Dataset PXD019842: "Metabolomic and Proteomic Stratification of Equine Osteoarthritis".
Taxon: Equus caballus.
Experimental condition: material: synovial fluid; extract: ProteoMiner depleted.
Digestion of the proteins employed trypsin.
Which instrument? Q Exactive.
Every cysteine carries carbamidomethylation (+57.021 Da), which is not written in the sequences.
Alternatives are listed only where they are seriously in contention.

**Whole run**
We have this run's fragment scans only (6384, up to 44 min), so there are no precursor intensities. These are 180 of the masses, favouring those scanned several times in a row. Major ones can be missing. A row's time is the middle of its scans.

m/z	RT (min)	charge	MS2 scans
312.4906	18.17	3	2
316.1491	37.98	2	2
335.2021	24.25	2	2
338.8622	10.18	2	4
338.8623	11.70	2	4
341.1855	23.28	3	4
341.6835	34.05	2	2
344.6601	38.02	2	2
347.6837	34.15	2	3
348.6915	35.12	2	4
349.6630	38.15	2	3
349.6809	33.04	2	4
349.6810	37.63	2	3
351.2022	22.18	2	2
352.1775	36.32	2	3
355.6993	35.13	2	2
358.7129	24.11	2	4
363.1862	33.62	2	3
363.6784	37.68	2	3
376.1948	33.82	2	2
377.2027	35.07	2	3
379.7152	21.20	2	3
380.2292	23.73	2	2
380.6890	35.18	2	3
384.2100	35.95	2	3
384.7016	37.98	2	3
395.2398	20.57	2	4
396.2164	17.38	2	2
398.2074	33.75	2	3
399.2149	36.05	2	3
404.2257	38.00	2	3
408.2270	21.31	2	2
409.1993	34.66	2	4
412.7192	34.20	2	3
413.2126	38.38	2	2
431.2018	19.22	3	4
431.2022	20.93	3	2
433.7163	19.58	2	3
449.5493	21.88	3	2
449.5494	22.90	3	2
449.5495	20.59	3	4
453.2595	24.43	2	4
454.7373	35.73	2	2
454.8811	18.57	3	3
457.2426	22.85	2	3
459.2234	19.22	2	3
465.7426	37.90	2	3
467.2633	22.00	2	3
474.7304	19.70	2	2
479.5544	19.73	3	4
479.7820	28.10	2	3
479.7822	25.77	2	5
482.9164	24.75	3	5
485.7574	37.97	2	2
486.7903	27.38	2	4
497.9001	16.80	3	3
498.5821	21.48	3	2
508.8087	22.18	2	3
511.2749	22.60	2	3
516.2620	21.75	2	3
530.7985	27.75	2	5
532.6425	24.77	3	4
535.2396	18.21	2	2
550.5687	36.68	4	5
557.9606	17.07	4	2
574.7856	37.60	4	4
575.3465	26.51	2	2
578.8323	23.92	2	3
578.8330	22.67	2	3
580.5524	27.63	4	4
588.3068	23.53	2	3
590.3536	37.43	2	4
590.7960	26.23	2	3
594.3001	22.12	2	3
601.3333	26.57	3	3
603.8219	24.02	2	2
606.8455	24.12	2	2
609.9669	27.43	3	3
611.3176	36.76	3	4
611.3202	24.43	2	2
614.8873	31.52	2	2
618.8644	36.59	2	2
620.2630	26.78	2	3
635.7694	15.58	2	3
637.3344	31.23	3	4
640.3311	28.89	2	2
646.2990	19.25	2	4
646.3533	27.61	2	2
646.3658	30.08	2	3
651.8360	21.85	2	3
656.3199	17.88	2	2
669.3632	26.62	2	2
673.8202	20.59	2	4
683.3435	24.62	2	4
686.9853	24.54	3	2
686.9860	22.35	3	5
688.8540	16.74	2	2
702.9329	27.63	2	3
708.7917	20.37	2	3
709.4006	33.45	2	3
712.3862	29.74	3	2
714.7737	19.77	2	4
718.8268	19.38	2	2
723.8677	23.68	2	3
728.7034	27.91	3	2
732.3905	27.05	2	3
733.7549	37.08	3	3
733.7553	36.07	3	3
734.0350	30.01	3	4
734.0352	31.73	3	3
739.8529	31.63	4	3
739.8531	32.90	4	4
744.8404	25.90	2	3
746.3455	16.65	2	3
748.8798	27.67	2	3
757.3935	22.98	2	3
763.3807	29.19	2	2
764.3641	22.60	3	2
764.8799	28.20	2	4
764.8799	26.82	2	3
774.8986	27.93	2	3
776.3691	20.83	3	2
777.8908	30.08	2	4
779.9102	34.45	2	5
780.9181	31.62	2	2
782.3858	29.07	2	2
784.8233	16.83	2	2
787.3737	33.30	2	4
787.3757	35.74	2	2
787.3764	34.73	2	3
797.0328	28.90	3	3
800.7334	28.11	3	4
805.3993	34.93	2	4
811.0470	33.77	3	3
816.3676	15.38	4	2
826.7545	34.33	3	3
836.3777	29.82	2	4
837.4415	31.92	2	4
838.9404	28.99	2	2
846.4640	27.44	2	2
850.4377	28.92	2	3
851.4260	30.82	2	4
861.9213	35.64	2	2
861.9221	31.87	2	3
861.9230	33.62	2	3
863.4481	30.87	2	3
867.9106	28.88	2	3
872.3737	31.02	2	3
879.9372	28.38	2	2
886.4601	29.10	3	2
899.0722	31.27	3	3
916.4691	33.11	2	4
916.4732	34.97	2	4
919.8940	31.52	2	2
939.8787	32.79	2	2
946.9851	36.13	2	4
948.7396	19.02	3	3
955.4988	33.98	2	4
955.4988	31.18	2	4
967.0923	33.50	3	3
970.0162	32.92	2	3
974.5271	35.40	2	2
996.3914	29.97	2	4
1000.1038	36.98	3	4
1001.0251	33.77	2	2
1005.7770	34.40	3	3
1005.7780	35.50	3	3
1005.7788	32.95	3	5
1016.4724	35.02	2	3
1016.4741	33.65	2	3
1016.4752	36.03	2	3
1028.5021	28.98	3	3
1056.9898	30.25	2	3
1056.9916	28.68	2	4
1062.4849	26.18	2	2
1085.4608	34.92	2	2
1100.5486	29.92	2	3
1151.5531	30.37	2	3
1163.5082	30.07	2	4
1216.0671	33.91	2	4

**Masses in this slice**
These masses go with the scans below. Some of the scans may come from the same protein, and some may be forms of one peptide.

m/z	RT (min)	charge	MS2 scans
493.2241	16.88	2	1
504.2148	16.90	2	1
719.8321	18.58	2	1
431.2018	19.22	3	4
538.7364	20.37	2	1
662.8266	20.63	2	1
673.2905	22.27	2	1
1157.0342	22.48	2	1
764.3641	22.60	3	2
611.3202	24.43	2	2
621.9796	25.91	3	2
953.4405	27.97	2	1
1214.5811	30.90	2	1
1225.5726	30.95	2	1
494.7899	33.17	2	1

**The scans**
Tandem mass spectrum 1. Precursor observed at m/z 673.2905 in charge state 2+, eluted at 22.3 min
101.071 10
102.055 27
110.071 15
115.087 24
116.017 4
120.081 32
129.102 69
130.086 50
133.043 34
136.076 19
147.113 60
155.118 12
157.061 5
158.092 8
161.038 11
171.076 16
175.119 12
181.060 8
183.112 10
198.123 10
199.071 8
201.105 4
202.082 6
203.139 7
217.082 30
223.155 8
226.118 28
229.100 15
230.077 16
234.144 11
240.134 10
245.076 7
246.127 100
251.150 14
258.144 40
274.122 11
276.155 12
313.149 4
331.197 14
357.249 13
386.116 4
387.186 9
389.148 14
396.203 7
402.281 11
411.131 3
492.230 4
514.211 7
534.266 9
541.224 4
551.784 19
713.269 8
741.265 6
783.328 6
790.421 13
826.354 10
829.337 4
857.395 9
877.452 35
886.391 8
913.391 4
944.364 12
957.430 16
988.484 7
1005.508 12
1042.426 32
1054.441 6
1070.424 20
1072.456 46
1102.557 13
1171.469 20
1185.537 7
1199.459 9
Interpreted peaks: 147.11 [y1 +K]; 276.16 [y2 +E]; 514.21 [y4 +SE[Cation:Na]]; 886.39 [y7 +CVI]; 957.43 [y8 +A]; 1072.46 [y9 +D]; 1185.54 [y10 +L]; 274.12 [b2 +CL]; 389.15 [b3 +D]; 1070.42 [b9]; 1199.46 [b10 +E]; 129.10 [y1-18]; 130.09 [y1-17]; 258.14 [y2-18]; 1054.44 [y9-18]; 133.04 [a1]; 246.13 [a2]; 1042.43 [a9]; 1171.47 [a10]; 102.06 [immonium E]
Call: CLDACVISEEK, carrying a sodium ion in place of a proton (+21.982 Da) at an undetermined site
Assignment confidence: 0.90
Protein: Complement factor H (CFH, F7E3H8)

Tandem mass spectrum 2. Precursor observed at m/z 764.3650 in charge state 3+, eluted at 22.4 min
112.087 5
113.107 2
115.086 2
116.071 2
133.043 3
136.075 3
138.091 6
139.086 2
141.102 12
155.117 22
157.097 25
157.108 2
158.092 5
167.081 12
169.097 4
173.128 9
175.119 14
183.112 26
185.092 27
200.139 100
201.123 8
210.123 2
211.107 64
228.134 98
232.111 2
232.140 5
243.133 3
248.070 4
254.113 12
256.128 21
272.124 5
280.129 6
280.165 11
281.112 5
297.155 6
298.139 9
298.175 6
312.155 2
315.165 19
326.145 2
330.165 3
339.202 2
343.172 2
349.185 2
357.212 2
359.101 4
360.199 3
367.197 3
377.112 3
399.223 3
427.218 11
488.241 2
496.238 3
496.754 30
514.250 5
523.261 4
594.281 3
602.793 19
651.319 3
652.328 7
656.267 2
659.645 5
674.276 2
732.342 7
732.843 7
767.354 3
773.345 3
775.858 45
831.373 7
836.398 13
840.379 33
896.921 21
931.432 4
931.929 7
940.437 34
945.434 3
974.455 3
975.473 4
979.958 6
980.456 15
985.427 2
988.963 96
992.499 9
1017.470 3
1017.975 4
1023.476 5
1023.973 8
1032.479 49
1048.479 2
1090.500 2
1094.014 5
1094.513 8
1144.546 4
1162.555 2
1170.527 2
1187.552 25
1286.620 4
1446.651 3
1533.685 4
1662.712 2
Interpreted peaks: 175.12 [y1 +R]; 232.14 [y2 +G]; 360.20 [y3 +Q]; 523.26 [y4 +Y]; 651.32 [y5 +Q]; 836.40 [y7 +GQ]; 992.50 [y8 +R]; 496.75 [y8(2+)]; 602.79 [y10(2+) +PD]; 652.33 [y11(2+) +V]; 732.34 [y12(2+) +C]; 775.86 [y13(2+) +S]; 840.38 [y14(2+) +E]; 896.92 [y15(2+) +L]; 940.44 [y16(2+) +S]; 988.96 [y17(2+) +P]; 659.65 [y17(3+)]; 1032.48 [y18(2+) +S]; 228.13 [b2 +NL]; 315.17 [b3 +S]; 157.11 [y1-18]; 158.09 [y1-17]; 343.17 [y3-17]; 975.47 [y8-17]; 488.24 [y8-17(2+)]; 1090.50 [y9-17]; 1187.55 [y10-17]; 594.28 [y10-17(2+)]; 1286.62 [y11-17]; 1446.65 [y12-17]; 1533.69 [y13-17]; 1662.71 [y14-17]; 831.37 [y14-18(2+)]; 931.43 [y16-18(2+)]; 931.93 [y16-17(2+)]; 979.96 [y17-18(2+)]; 980.46 [y17-17(2+)]; 1023.48 [y18-18(2+)]; 1023.97 [y18-17(2+)]; 210.12 [b2-18]; 211.11 [b2-17]; 297.16 [b3-18]; 298.14 [b3-17]; 200.14 [a2]; 157.10 [int(SP-28)]; 167.08 [int(SP-18)]; 173.13 [int(LS-28)]; 183.11 [int(LS-18)]; 185.09 [int(SP)]; 201.12 [int(LS)]; 243.13 [int(LE)]; 248.07 [int(SC)]; 254.11 [int(SPS-18)]; 272.12 [int(SPS)]; 280.17 [int(LSP-18)]; 298.18 [int(LSP)]; 312.16 [int(VPD)]; 330.17 [int(SLE)]; 359.10 [int(ESC-18)]; 377.11 [int(ESC)]; 427.22 [int(PSLE)]; 514.25 [int(PSLES)]; 674.28 [int(PSLESC)]; 112.09 [immonium R-17]; 133.04 [immonium C(cam)]; 136.08 [immonium Y]; 732.84 [y12(2+)+i]
Call: NLSPSLESCVPDRGQQYQGR
Assignment confidence: 0.99
Protein: Prothrombin (F2, F7BFJ1)

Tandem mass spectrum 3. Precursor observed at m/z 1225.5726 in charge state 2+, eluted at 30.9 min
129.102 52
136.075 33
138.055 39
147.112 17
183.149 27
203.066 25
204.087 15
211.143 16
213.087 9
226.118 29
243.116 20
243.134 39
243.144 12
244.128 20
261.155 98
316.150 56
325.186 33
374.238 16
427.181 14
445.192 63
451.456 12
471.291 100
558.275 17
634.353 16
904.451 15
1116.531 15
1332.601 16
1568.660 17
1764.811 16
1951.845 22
Interpreted peaks: 147.11 [y1 +K]; 261.16 [y2 +N]; 374.24 [y3 +L]; 471.29 [y4 +P]; 634.35 [y5 +Y]; 1116.53 [y9]; 1332.60 [y11 +SE]; 203.07 [b2 +SD]; 316.15 [b3 +I]; 445.19 [b4 +E]; 558.28 [b5 +I]; 1568.66 [b14]; 129.10 [y1-18]; 243.14 [y2-18]; 244.13 [y2-17]; 427.18 [b4-18]; 183.15 [int(PL-28)]; 211.14 [int(PL)]; 243.13 [int(IE)]; 325.19 [int(PLN)]; 136.08 [immonium Y]
Call: SDIEIENGFISEPDFTYPLNK, carrying a sodium ion in place of a proton (+21.982 Da) at an undetermined site
Assignment confidence: 0.90
Protein: Complement factor H (CFH, F7E3H8)

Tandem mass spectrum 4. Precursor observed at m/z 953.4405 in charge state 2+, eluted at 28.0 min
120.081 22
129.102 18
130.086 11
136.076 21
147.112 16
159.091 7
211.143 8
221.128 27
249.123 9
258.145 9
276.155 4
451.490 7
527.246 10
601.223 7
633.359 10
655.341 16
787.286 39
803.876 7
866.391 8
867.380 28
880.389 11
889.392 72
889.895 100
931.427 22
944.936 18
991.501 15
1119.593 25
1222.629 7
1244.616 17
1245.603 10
Interpreted peaks: 147.11 [y1 +K]; 276.16 [y2 +E]; 633.36 [y5 +PLF]; 1119.59 [y9]; 249.12 [b2 +TF]; 601.22 [b6]; 787.29 [b8 +AD]; 880.39 [b16(2+)]; 129.10 [y1-18]; 130.09 [y1-17]; 258.15 [y2-18]; 221.13 [a2]; 944.94 [precursor-17(2+)]; 120.08 [immonium F]
Call: TFGSGEADCGLRPLFEK with a sodium ion in place of a proton (+21.982 Da) (unlocalised)
Assignment confidence: 0.40
Protein: Prothrombin (F2, F7BFJ1), if the peptide is right

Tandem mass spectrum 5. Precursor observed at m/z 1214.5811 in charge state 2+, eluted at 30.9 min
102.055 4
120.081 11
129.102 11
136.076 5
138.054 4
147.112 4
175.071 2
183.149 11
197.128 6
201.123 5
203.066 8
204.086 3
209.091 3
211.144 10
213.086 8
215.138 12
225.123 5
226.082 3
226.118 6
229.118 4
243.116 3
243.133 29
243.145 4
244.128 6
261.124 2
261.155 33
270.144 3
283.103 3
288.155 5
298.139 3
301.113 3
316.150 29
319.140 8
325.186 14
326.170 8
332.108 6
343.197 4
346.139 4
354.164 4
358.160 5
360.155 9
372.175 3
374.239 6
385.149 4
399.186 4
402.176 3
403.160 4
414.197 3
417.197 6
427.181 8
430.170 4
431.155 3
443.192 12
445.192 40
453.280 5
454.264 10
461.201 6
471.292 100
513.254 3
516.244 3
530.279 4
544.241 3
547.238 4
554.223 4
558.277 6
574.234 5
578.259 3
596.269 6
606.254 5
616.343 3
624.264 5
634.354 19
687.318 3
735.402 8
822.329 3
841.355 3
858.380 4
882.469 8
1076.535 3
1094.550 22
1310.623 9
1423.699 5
Compared with scan 3, this peptide measures about 21.98 Da lighter. Recurring here: scan 3's b3, b4, b5, y1, y2, y3, y4 and y5. Shifted by that mass: that scan's y9 to 1094.55, y11 to 1310.62.
Interpreted peaks: 147.11 [y1 +K]; 261.16 [y2 +N]; 374.24 [y3 +L]; 471.29 [y4 +P]; 634.35 [y5 +Y]; 735.40 [y6 +T]; 882.47 [y7 +F]; 1094.55 [y9 +PD]; 1310.62 [y11 +SE]; 1423.70 [y12 +I]; 203.07 [b2 +SD]; 316.15 [b3 +I]; 445.19 [b4 +E]; 558.28 [b5 +I]; 687.32 [b6 +E]; 858.38 [b8 +NG]; 129.10 [y1-18]; 243.15 [y2-18]; 244.13 [y2-17]; 453.28 [y4-18]; 454.26 [y4-17]; 1076.54 [y9-18]; 298.14 [b3-18]; 427.18 [b4-18]; 841.36 [b8-17]; 175.07 [a2]; 288.16 [a3]; 417.20 [a4]; 530.28 [a5]; 183.15 [int(PL-28)]; 201.12 [int(IS)]; 211.14 [int(PL)]; 213.09 [int(PD)]; 215.14 [int(IE-28)]; 225.12 [int(IE-18)]; 229.12 [int(DI)]; 243.13 [int(IE)]; 261.12 [int(YP)]; 283.10 [int(ENG-18)]; 301.11 [int(ENG)]; 319.14 [int(NGF)]; 325.19 [int(PLN)]; 354.16 [int(EIE-18)]; 358.16 [int(DIE)]; 360.16 [int(PDF)]; 372.18 [int(EIE)]; 414.20 [int(IENG)]; 461.20 [int(PDFT)]; 624.26 [int(PDFTY)]; 102.06 [immonium E]; 120.08 [immonium F]; 136.08 [immonium Y]
Call: SDIEIENGFISEPDFTYPLNK
Assignment confidence: 0.99
Protein: Complement factor H (CFH, F7E3H8)

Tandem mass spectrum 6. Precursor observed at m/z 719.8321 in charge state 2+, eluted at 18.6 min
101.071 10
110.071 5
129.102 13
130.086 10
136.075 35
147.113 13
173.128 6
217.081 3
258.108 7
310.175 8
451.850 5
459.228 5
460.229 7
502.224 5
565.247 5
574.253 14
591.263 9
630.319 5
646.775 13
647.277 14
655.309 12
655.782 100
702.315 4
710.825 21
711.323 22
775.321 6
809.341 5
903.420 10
Interpreted peaks: -
Call: no peptide assigned

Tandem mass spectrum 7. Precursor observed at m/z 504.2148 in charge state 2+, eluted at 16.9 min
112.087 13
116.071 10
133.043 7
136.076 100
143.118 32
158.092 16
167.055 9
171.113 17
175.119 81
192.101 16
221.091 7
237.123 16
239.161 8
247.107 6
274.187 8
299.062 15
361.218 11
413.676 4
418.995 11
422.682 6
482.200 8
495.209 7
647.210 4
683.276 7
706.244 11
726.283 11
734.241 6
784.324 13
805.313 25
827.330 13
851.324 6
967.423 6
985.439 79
Interpreted peaks: 175.12 [y1 +R]; 274.19 [y2 +V]; 361.22 [y3 +S]; 422.68 [y7(2+)]; 647.21 [b5]; 734.24 [b6 +S]; 158.09 [y1-17]; 726.28 [y6-17]; 827.33 [y7-17]; 413.68 [y7-18(2+)]; 247.11 [b2-18]; 237.12 [a2]; 706.24 [a6]; 495.21 [precursor-18(2+)]; 112.09 [immonium R-17]; 133.04 [immonium C(cam)]; 136.08 [immonium Y]
Call: YTACESVR with a sodium ion in place of a proton (+21.982 Da) (unlocalised)
Assignment confidence: 0.90
Protein: Prothrombin (F2, F7BFJ1)

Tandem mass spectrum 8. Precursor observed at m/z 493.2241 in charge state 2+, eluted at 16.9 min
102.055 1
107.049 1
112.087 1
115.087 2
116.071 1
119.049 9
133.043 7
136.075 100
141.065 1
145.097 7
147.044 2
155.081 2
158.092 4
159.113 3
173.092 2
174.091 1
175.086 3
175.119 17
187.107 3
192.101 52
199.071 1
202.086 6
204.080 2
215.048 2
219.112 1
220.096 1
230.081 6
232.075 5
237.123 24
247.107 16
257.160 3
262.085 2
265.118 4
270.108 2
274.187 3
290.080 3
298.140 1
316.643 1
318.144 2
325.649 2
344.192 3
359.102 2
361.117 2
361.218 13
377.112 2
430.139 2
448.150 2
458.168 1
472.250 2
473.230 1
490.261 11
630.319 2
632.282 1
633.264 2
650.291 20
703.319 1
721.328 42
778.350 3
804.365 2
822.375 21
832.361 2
Against scan 7, the neutral mass is about 21.98 Da lighter. Recurring here: that scan's y1, y2 and y3.
Interpreted peaks: 175.12 [y1 +R]; 274.19 [y2 +V]; 361.22 [y3 +S]; 490.26 [y4 +E]; 650.29 [y5 +C]; 325.65 [y5(2+)]; 721.33 [y6 +A]; 822.38 [y7 +T]; 265.12 [b2 +YT]; 158.09 [y1-17]; 257.16 [y2-17]; 344.19 [y3-17]; 472.25 [y4-18]; 473.23 [y4-17]; 632.28 [y5-18]; 633.26 [y5-17]; 316.64 [y5-18(2+)]; 703.32 [y6-18]; 804.37 [y7-18]; 247.11 [b2-18]; 318.14 [b3-18]; 237.12 [a2]; 145.10 [int(TA-28)]; 155.08 [int(TA-18)]; 159.11 [int(SV-28)]; 173.09 [int(TA)]; 187.11 [int(SV)]; 204.08 [int(AC-28)]; 232.08 [int(AC)]; 262.09 [int(CE-28)]; 290.08 [int(CE)]; 359.10 [int(CES-18)]; 361.12 [int(ACE)]; 377.11 [int(CES)]; 448.15 [int(ACES)]; 102.06 [immonium E]; 112.09 [immonium R-17]; 133.04 [immonium C(cam)]; 136.08 [immonium Y]
Call: YTACESVR
Assignment confidence: 0.99
Protein: Prothrombin (F2, F7BFJ1)

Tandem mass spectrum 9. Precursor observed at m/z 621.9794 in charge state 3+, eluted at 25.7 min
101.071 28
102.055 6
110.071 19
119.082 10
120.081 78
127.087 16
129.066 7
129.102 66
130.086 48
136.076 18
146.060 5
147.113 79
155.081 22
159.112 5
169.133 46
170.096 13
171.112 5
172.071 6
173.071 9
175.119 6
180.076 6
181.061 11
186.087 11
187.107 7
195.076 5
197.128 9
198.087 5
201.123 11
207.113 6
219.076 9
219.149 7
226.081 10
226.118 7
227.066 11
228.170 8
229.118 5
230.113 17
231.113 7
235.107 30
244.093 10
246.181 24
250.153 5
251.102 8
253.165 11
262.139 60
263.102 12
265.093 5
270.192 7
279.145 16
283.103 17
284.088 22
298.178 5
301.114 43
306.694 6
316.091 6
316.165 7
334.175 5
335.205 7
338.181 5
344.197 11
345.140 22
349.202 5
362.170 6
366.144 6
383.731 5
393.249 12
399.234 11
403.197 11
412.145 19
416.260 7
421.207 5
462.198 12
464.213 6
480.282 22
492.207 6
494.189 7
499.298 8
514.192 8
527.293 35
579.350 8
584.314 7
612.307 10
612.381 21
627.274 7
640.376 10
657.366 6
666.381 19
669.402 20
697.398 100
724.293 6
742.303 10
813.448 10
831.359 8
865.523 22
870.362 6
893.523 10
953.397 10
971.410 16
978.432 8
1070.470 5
Interpreted peaks: 147.11 [y1 +K]; 262.14 [y2 +D]; 627.27 [y4 +FW[Dioxidation]]; 742.30 [y5 +D]; 870.36 [y6 +Q]; 971.41 [y7 +T]; 1070.47 [y8 +V]; 270.19 [b2 +LR]; 399.23 [b3 +E]; 527.29 [b4 +Q]; 640.38 [b5 +L]; 697.40 [b6 +G]; 349.20 [b6(2+)]; 893.52 [b8 +PV]; 129.10 [y1-18]; 130.09 [y1-17]; 462.20 [y3-18]; 724.29 [y5-18]; 953.40 [y7-18]; 253.17 [b2-17]; 127.09 [b2-17(2+)]; 499.30 [a4]; 612.38 [a5]; 669.40 [a6]; 865.52 [a8]; 298.18 [int(PVT)]; 345.14 [int(TQD)]; 492.21 [int(TQDF)]; 101.07 [immonium Q]; 102.06 [immonium E]; 120.08 [immonium F]
Call: LREQLGPVTQDFW[Dioxidation]DK
Assignment confidence: 0.90
Protein: Apolipoprotein A-I (APOA1, A0A9L0RR06)

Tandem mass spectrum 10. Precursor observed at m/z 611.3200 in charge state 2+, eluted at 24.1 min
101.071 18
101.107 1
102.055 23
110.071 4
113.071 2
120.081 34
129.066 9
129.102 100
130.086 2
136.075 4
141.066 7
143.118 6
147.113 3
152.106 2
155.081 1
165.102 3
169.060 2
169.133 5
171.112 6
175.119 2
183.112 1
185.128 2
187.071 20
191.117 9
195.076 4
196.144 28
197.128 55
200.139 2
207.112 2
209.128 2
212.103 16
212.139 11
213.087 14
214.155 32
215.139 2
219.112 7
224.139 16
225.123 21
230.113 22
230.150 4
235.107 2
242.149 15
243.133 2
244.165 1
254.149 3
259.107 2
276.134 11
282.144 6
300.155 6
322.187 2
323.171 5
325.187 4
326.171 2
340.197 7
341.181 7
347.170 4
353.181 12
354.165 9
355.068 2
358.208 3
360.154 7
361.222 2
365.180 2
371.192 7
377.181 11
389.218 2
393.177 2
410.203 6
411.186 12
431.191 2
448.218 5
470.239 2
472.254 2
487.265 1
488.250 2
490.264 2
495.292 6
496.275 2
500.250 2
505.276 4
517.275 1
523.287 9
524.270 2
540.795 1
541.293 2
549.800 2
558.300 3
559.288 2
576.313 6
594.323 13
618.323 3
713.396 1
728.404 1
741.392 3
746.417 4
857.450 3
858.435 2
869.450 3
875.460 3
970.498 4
Interpreted peaks: -
Call: none found

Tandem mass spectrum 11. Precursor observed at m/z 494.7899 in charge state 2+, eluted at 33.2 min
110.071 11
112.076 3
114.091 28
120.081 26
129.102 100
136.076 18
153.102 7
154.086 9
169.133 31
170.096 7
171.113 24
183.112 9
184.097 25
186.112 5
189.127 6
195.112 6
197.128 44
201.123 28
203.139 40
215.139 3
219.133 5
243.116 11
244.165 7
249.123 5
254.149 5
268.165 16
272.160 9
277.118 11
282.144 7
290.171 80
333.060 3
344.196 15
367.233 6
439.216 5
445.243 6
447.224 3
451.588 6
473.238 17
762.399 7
Interpreted peaks: -
Call: none found

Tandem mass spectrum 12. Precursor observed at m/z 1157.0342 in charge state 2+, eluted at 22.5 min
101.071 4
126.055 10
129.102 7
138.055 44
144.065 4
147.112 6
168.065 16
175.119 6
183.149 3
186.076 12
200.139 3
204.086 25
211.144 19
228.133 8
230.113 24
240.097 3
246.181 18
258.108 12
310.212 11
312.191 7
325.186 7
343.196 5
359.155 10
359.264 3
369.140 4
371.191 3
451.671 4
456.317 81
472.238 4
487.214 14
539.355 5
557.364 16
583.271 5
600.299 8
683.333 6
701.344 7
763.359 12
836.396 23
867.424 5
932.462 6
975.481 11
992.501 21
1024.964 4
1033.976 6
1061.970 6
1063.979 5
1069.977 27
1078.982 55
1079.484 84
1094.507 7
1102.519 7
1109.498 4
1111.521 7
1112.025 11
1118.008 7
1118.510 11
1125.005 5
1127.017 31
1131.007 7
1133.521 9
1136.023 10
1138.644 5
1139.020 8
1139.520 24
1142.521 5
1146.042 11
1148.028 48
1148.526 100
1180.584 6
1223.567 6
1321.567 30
Interpreted peaks: 175.12 [y1 +R]; 836.40 [y7]; 992.50 [y8 +R]; 228.13 [b2 +NL]; 763.36 [b7]; 1321.57 [b12]; 1069.98 [b19(2+)]; 975.48 [y8-17]; 200.14 [a2]; 1148.03 [precursor-18(2+)]; 1148.53 [precursor-17(2+)]; 101.07 [immonium Q]
Call: NLSPSLESCVPDRGQQYQGR, carrying a sodium ion in place of a proton (+21.982 Da) at an undetermined site
Assignment confidence: 0.40
Protein: Prothrombin (F2, F7BFJ1), if the peptide is right

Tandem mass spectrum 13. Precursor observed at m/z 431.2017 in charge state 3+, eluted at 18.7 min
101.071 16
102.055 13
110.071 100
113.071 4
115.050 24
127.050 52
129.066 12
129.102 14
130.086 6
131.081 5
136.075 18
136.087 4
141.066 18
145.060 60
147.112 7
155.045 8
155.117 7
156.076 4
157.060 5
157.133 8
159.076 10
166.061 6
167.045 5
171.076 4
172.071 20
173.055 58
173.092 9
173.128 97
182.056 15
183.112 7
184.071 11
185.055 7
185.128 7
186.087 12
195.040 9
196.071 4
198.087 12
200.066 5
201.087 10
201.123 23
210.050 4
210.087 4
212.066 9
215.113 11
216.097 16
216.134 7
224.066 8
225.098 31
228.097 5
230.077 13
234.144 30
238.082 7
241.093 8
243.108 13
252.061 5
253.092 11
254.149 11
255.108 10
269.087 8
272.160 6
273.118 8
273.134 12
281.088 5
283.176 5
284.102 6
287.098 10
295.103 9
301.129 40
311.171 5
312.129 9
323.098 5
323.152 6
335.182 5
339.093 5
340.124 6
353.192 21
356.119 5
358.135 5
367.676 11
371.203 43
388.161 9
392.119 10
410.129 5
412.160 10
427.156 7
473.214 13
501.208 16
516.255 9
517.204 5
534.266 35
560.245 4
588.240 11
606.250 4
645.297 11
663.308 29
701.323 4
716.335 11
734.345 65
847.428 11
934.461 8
Interpreted peaks: 147.11 [y1 +K]; 234.14 [y2 +S]; 371.20 [y3 +H]; 534.27 [y4 +Y]; 663.31 [y5 +E]; 734.35 [y6 +A]; 367.68 [y6(2+)]; 847.43 [y7 +L]; 934.46 [y8 +S]; 173.06 [b2 +DG]; 230.08 [b3 +G]; 287.10 [b4 +G]; 358.14 [b5 +A]; 129.10 [y1-18]; 130.09 [y1-17]; 216.13 [y2-18]; 353.19 [y3-18]; 516.26 [y4-18]; 645.30 [y5-18]; 323.15 [y5-18(2+)]; 716.34 [y6-18]; 155.05 [b2-18]; 212.07 [b3-18]; 269.09 [b4-18]; 340.12 [b5-18]; 427.16 [b6-18]; 145.06 [a2]; 101.07 [int(GA-28)]; 115.05 [int(GG)]; 129.07 [int(GA)]; 131.08 [int(AS-28)]; 141.07 [int(AS-18)]; 157.13 [int(LA-28)]; 159.08 [int(AS)]; 172.07 [int(GGG)]; 173.09 [int(AE-28)]; 173.13 [int(SL-28)]; 183.11 [int(SL-18)]; 185.13 [int(LA)]; 186.09 [int(GGA)]; 198.09 [int(GAS-18)]; 201.09 [int(AE)]; 201.12 [int(SL)]; 216.10 [int(GAS)]; 225.10 [int(HS)]; 243.11 [int(GGGA)]; 254.15 [int(ASL-18)]; 272.16 [int(ASL)]; 273.12 [int(GGAS)]; 273.13 [int(YH-28)]; 301.13 [int(YH)]; 388.16 [int(YHS)]; 501.21 [int(AEYH)]; 517.20 [int(EYHS)]; 102.06 [immonium E]; 110.07 [immonium H]; 136.08 [immonium Y]
Call: DGGGASLAEYHSK
Assignment confidence: 0.99
Protein: Apolipoprotein A-I (APOA1, A0A9L0RR06)

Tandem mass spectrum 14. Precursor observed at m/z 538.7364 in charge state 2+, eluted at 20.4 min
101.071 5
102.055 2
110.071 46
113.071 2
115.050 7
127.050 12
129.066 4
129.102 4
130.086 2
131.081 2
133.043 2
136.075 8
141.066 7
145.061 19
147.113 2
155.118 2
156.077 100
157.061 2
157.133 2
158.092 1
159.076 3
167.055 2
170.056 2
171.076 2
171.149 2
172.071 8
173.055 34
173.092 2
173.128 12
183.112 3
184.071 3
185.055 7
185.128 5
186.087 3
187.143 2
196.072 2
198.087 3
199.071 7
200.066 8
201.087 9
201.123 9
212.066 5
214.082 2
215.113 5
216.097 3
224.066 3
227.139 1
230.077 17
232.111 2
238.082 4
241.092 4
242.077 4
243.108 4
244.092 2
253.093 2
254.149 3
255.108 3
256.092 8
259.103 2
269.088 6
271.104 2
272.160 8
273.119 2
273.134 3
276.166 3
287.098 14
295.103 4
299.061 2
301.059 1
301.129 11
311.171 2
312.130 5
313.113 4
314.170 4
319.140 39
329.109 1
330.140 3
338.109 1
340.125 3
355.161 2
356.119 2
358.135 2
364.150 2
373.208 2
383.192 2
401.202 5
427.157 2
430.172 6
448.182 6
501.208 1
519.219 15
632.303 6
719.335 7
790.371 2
Relative to scan 13, this peptide measures about 215.13 Da lighter. The peaks in common include scan 13's b2, b3, b4 and b5. Shifted by that mass: that scan's y3 to 156.08 (y1 here), y4 to 319.14 (y2 here), y5 to 448.18 (y3 here), y6 to 519.22 (y4 here), y7 to 632.30 (y5 here).
Interpreted peaks: 156.08 [y1 +H]; 319.14 [y2 +Y]; 448.18 [y3 +E]; 519.22 [y4 +A]; 632.30 [y5 +L]; 719.34 [y6 +S]; 790.37 [y7 +A]; 173.06 [b2 +DG]; 230.08 [b3 +G]; 287.10 [b4 +G]; 358.14 [b5 +A]; 301.13 [y2-18]; 430.17 [y3-18]; 501.21 [y4-18]; 212.07 [b3-18]; 269.09 [b4-18]; 340.13 [b5-18]; 427.16 [b6-18]; 145.06 [a2]; 259.10 [a4]; 330.14 [a5]; 101.07 [int(GA-28)]; 115.05 [int(GG)]; 129.07 [int(GA)]; 131.08 [int(AS-28)]; 141.07 [int(AS-18)]; 157.13 [int(LA-28)]; 159.08 [int(AS)]; 172.07 [int(GGG)]; 173.09 [int(AE-28)]; 173.13 [int(SL-28)]; 183.11 [int(SL-18)]; 185.13 [int(LA)]; 186.09 [int(GGA)]; 198.09 [int(GAS-18)]; 201.09 [int(AE)]; 201.12 [int(SL)]; 216.10 [int(GAS)]; 243.11 [int(GGGA)]; 254.15 [int(ASL-18)]; 272.16 [int(ASL)]; 273.12 [int(GGAS)]; 314.17 [int(LAE)]; 364.15 [int(AEY)]; 401.20 [int(SLAE)]; 102.06 [immonium E]; 110.07 [immonium H]; 136.08 [immonium Y]
Call: DGGGASLAEYH
Assignment confidence: 0.99
Protein: Apolipoprotein A-I (APOA1, A0A9L0RR06)

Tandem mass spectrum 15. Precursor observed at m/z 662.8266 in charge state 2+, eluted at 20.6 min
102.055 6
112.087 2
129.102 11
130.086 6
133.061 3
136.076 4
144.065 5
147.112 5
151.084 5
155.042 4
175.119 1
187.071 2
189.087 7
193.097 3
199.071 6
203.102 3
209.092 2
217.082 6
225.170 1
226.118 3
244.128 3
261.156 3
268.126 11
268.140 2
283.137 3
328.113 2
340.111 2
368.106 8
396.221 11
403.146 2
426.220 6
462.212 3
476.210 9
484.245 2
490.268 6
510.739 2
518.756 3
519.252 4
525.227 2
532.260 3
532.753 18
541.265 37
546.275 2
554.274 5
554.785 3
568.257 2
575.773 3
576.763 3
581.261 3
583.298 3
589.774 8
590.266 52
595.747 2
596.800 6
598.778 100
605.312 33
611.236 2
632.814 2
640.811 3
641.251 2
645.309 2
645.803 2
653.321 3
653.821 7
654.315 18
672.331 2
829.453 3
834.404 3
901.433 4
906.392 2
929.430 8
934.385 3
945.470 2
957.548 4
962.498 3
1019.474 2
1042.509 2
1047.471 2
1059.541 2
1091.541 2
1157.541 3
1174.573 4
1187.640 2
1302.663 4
Interpreted peaks: 147.11 [y1 +K]; 261.16 [y2 +N]; 653.32 [y5 +QE[Cation:Na]L]; 490.27 [y8(2+) +GLR]; 554.79 [y9(2+) +E]; 605.31 [y10(2+) +T]; 217.08 [b2 +DT]; 403.15 [b4 +EG]; 672.33 [b6 +LR]; 476.21 [b8(2+) +QE[Cation:Na]]; 532.75 [b9(2+) +L]; 589.77 [b10(2+) +N]; 129.10 [y1-18]; 130.09 [y1-17]; 244.13 [y2-17]; 962.50 [y8-17]; 1091.54 [y9-17]; 546.28 [y9-17(2+)]; 596.80 [y10-17(2+)]; 199.07 [b2-18]; 328.11 [b3-18]; 934.39 [b8-17]; 1047.47 [b9-17]; 581.26 [b10-17(2+)]; 189.09 [a2]; 653.82 [precursor-18(2+)]; 654.32 [precursor-17(2+)]; 102.06 [immonium E]; 112.09 [immonium R-17]
Call: DTEGLRQELNK, carrying a sodium ion in place of a proton (+21.982 Da) at an undetermined site
Assignment confidence: 0.90
Protein: Apolipoprotein A-I (APOA1, A0A9L0RR06)

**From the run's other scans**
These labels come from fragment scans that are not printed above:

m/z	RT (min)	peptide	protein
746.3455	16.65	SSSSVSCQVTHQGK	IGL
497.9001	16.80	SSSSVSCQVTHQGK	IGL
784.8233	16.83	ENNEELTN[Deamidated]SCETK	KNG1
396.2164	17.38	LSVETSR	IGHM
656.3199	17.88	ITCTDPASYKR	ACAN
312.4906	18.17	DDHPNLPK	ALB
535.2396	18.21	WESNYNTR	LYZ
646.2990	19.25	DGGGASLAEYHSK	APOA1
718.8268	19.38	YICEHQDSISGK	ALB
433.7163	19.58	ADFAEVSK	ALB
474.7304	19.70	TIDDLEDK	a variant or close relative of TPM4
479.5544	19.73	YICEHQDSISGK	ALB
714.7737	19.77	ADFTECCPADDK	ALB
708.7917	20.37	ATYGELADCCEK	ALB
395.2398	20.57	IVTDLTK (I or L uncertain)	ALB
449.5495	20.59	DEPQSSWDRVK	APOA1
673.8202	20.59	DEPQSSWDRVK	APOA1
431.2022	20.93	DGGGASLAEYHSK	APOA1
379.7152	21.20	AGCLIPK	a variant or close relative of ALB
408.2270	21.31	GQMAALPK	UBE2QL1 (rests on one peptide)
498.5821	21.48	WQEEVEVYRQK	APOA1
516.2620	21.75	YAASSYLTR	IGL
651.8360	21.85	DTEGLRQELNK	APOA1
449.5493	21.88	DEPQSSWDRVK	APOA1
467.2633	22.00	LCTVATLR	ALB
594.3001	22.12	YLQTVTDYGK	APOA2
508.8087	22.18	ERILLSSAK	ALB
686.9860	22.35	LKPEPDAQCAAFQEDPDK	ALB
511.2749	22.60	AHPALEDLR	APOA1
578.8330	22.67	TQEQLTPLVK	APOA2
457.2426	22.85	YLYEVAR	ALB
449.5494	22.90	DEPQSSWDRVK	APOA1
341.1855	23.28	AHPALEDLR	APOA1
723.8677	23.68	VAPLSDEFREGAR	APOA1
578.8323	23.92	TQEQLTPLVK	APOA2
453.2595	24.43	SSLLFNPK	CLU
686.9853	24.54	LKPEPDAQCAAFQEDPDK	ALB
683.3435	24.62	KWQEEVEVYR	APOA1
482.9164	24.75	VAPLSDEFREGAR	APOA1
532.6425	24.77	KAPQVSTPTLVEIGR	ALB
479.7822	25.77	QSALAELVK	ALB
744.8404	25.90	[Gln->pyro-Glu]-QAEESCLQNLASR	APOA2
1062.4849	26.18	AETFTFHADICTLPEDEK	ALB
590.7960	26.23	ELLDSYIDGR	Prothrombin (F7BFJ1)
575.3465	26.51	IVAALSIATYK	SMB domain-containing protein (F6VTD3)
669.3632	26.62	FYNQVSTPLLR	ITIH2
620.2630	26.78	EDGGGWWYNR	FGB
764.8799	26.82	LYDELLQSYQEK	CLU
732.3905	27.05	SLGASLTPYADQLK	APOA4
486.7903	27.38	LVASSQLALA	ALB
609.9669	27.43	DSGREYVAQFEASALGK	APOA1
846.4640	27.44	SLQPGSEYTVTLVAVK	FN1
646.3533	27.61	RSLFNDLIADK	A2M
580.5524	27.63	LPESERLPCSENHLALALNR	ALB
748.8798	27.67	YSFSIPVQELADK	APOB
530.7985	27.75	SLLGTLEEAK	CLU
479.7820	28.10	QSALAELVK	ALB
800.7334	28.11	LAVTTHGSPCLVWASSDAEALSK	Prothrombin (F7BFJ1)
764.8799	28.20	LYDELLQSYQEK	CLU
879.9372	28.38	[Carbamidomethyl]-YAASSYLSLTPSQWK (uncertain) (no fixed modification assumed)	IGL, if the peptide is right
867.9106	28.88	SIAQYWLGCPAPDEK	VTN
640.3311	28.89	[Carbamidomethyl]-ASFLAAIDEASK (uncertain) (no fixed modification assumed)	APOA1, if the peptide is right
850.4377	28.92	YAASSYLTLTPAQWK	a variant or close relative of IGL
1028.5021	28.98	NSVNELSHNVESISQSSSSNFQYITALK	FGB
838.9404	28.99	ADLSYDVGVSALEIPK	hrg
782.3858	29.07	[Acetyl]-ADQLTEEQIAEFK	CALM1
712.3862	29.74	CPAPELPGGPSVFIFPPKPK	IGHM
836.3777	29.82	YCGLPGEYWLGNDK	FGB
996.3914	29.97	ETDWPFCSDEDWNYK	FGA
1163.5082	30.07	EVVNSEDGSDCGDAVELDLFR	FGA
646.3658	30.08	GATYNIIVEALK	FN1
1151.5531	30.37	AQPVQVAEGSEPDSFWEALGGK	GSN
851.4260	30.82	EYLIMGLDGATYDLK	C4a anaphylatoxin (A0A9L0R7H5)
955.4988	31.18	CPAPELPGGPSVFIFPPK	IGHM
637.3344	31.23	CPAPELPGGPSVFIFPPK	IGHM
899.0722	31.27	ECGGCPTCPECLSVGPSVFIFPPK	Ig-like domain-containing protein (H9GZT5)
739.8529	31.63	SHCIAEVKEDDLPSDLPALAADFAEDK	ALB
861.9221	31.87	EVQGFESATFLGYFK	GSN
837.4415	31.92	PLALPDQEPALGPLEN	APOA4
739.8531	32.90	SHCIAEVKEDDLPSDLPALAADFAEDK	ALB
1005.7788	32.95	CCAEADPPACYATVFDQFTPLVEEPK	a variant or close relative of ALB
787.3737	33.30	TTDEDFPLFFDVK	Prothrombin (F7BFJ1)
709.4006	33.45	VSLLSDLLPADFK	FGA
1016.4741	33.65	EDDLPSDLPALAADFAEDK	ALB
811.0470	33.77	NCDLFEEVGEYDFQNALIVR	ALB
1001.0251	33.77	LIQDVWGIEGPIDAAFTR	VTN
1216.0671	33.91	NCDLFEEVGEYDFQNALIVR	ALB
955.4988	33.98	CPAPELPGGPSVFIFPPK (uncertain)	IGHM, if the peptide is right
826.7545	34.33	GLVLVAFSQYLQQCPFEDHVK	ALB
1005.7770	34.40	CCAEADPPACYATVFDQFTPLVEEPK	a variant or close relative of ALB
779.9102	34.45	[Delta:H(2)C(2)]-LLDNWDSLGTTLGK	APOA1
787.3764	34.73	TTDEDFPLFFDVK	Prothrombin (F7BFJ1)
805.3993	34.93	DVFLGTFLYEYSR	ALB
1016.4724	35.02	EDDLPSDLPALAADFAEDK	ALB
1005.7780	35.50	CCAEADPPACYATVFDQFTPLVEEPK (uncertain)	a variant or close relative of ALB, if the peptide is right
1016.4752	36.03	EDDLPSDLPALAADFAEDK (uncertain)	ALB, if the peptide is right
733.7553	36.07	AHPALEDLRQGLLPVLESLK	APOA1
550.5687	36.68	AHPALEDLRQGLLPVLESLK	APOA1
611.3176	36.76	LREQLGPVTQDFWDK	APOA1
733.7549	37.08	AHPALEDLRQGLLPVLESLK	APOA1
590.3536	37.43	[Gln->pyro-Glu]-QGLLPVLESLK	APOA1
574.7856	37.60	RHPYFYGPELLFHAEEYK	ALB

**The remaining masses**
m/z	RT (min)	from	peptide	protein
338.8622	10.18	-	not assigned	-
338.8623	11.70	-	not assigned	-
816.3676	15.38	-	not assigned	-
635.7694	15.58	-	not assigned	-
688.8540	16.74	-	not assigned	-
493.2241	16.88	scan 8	YTACESVR	Prothrombin (F7BFJ1)
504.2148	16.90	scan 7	YTACESVR with a sodium ion in place of a proton (+21.982 Da); the site is not settled	Prothrombin (F7BFJ1)
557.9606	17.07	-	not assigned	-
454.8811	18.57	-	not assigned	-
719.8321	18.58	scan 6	not assigned	-
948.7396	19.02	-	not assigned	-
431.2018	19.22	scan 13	DGGGASLAEYHSK	APOA1
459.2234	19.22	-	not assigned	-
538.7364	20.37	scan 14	DGGGASLAEYH	APOA1
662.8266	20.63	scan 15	DTEGLRQELNK, carrying a sodium ion in place of a proton (+21.982 Da) at an undetermined site	APOA1
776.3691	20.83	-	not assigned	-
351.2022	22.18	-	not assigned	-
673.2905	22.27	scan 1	CLDACVISEEK with a sodium ion in place of a proton (+21.982 Da); the site is not settled	CFH
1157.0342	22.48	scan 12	NLSPSLESCVPDRGQQYQGR plus a sodium ion in place of a proton (+21.982 Da), site not determined (only a guess)	Prothrombin (F7BFJ1), if the peptide is right
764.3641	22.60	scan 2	NLSPSLESCVPDRGQQYQGR	Prothrombin (F7BFJ1)
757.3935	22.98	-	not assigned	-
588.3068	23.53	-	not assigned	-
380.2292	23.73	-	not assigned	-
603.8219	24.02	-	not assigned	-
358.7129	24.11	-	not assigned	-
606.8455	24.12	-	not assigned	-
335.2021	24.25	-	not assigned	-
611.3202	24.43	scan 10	not assigned	-
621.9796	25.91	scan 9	LREQLGPVTQDFW[Dioxidation]DK	APOA1
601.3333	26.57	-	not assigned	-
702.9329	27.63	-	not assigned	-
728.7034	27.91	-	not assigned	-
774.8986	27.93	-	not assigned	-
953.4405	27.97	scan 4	TFGSGEADCGLRPLFEK with a sodium ion in place of a proton (+21.982 Da); the site is not settled (only a guess)	Prothrombin (F7BFJ1), if the peptide is right
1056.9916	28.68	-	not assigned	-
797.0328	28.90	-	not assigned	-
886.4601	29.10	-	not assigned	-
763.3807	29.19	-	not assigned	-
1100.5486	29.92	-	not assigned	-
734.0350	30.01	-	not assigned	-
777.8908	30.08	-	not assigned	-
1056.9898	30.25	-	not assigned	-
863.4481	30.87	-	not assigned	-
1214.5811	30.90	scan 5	SDIEIENGFISEPDFTYPLNK	CFH
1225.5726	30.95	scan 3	SDIEIENGFISEPDFTYPLNK + a sodium ion in place of a proton (+21.982 Da) (site open)	CFH
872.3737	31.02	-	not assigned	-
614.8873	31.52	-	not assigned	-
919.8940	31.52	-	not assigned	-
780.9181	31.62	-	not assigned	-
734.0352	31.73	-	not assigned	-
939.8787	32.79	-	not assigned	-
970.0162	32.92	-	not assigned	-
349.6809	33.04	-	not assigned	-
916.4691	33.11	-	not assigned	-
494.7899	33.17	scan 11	not assigned	-
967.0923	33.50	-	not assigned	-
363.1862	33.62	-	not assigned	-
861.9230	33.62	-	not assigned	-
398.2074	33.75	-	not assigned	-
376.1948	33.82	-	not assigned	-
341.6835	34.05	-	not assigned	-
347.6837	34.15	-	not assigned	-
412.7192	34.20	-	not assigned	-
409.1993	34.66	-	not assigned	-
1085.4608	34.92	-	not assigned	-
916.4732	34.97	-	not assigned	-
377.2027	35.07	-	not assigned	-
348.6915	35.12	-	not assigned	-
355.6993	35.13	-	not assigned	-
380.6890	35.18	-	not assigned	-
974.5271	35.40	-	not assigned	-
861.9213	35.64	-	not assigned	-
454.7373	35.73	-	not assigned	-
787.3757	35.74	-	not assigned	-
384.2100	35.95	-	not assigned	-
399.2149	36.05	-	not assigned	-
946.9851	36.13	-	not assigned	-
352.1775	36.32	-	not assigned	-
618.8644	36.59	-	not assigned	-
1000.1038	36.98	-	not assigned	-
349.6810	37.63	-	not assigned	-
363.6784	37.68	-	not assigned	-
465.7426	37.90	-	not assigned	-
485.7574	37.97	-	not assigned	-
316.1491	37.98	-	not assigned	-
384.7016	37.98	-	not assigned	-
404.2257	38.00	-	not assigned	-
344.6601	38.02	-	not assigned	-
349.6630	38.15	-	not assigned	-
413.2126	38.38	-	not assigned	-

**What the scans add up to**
- Scans 1, 3 and 5: 2 peptides of Complement factor H (CFH, F7E3H8). These scans cover residues 459-479 and 1118-1128 of its 1192 residues.
- Scans 2, 7 and 8: 2 peptides of Prothrombin (F2, F7BFJ1). These scans cover residues 88-95 and 205-224 of its 622 residues. Scans 4 and 12 may belong here too.
- Scans 9, 13, 14 and 15: 4 peptides of Apolipoprotein A-I (APOA1, A0A9L0RR06). These scans cover residues 83-97, 101-111 and 191-203 of its 251 residues.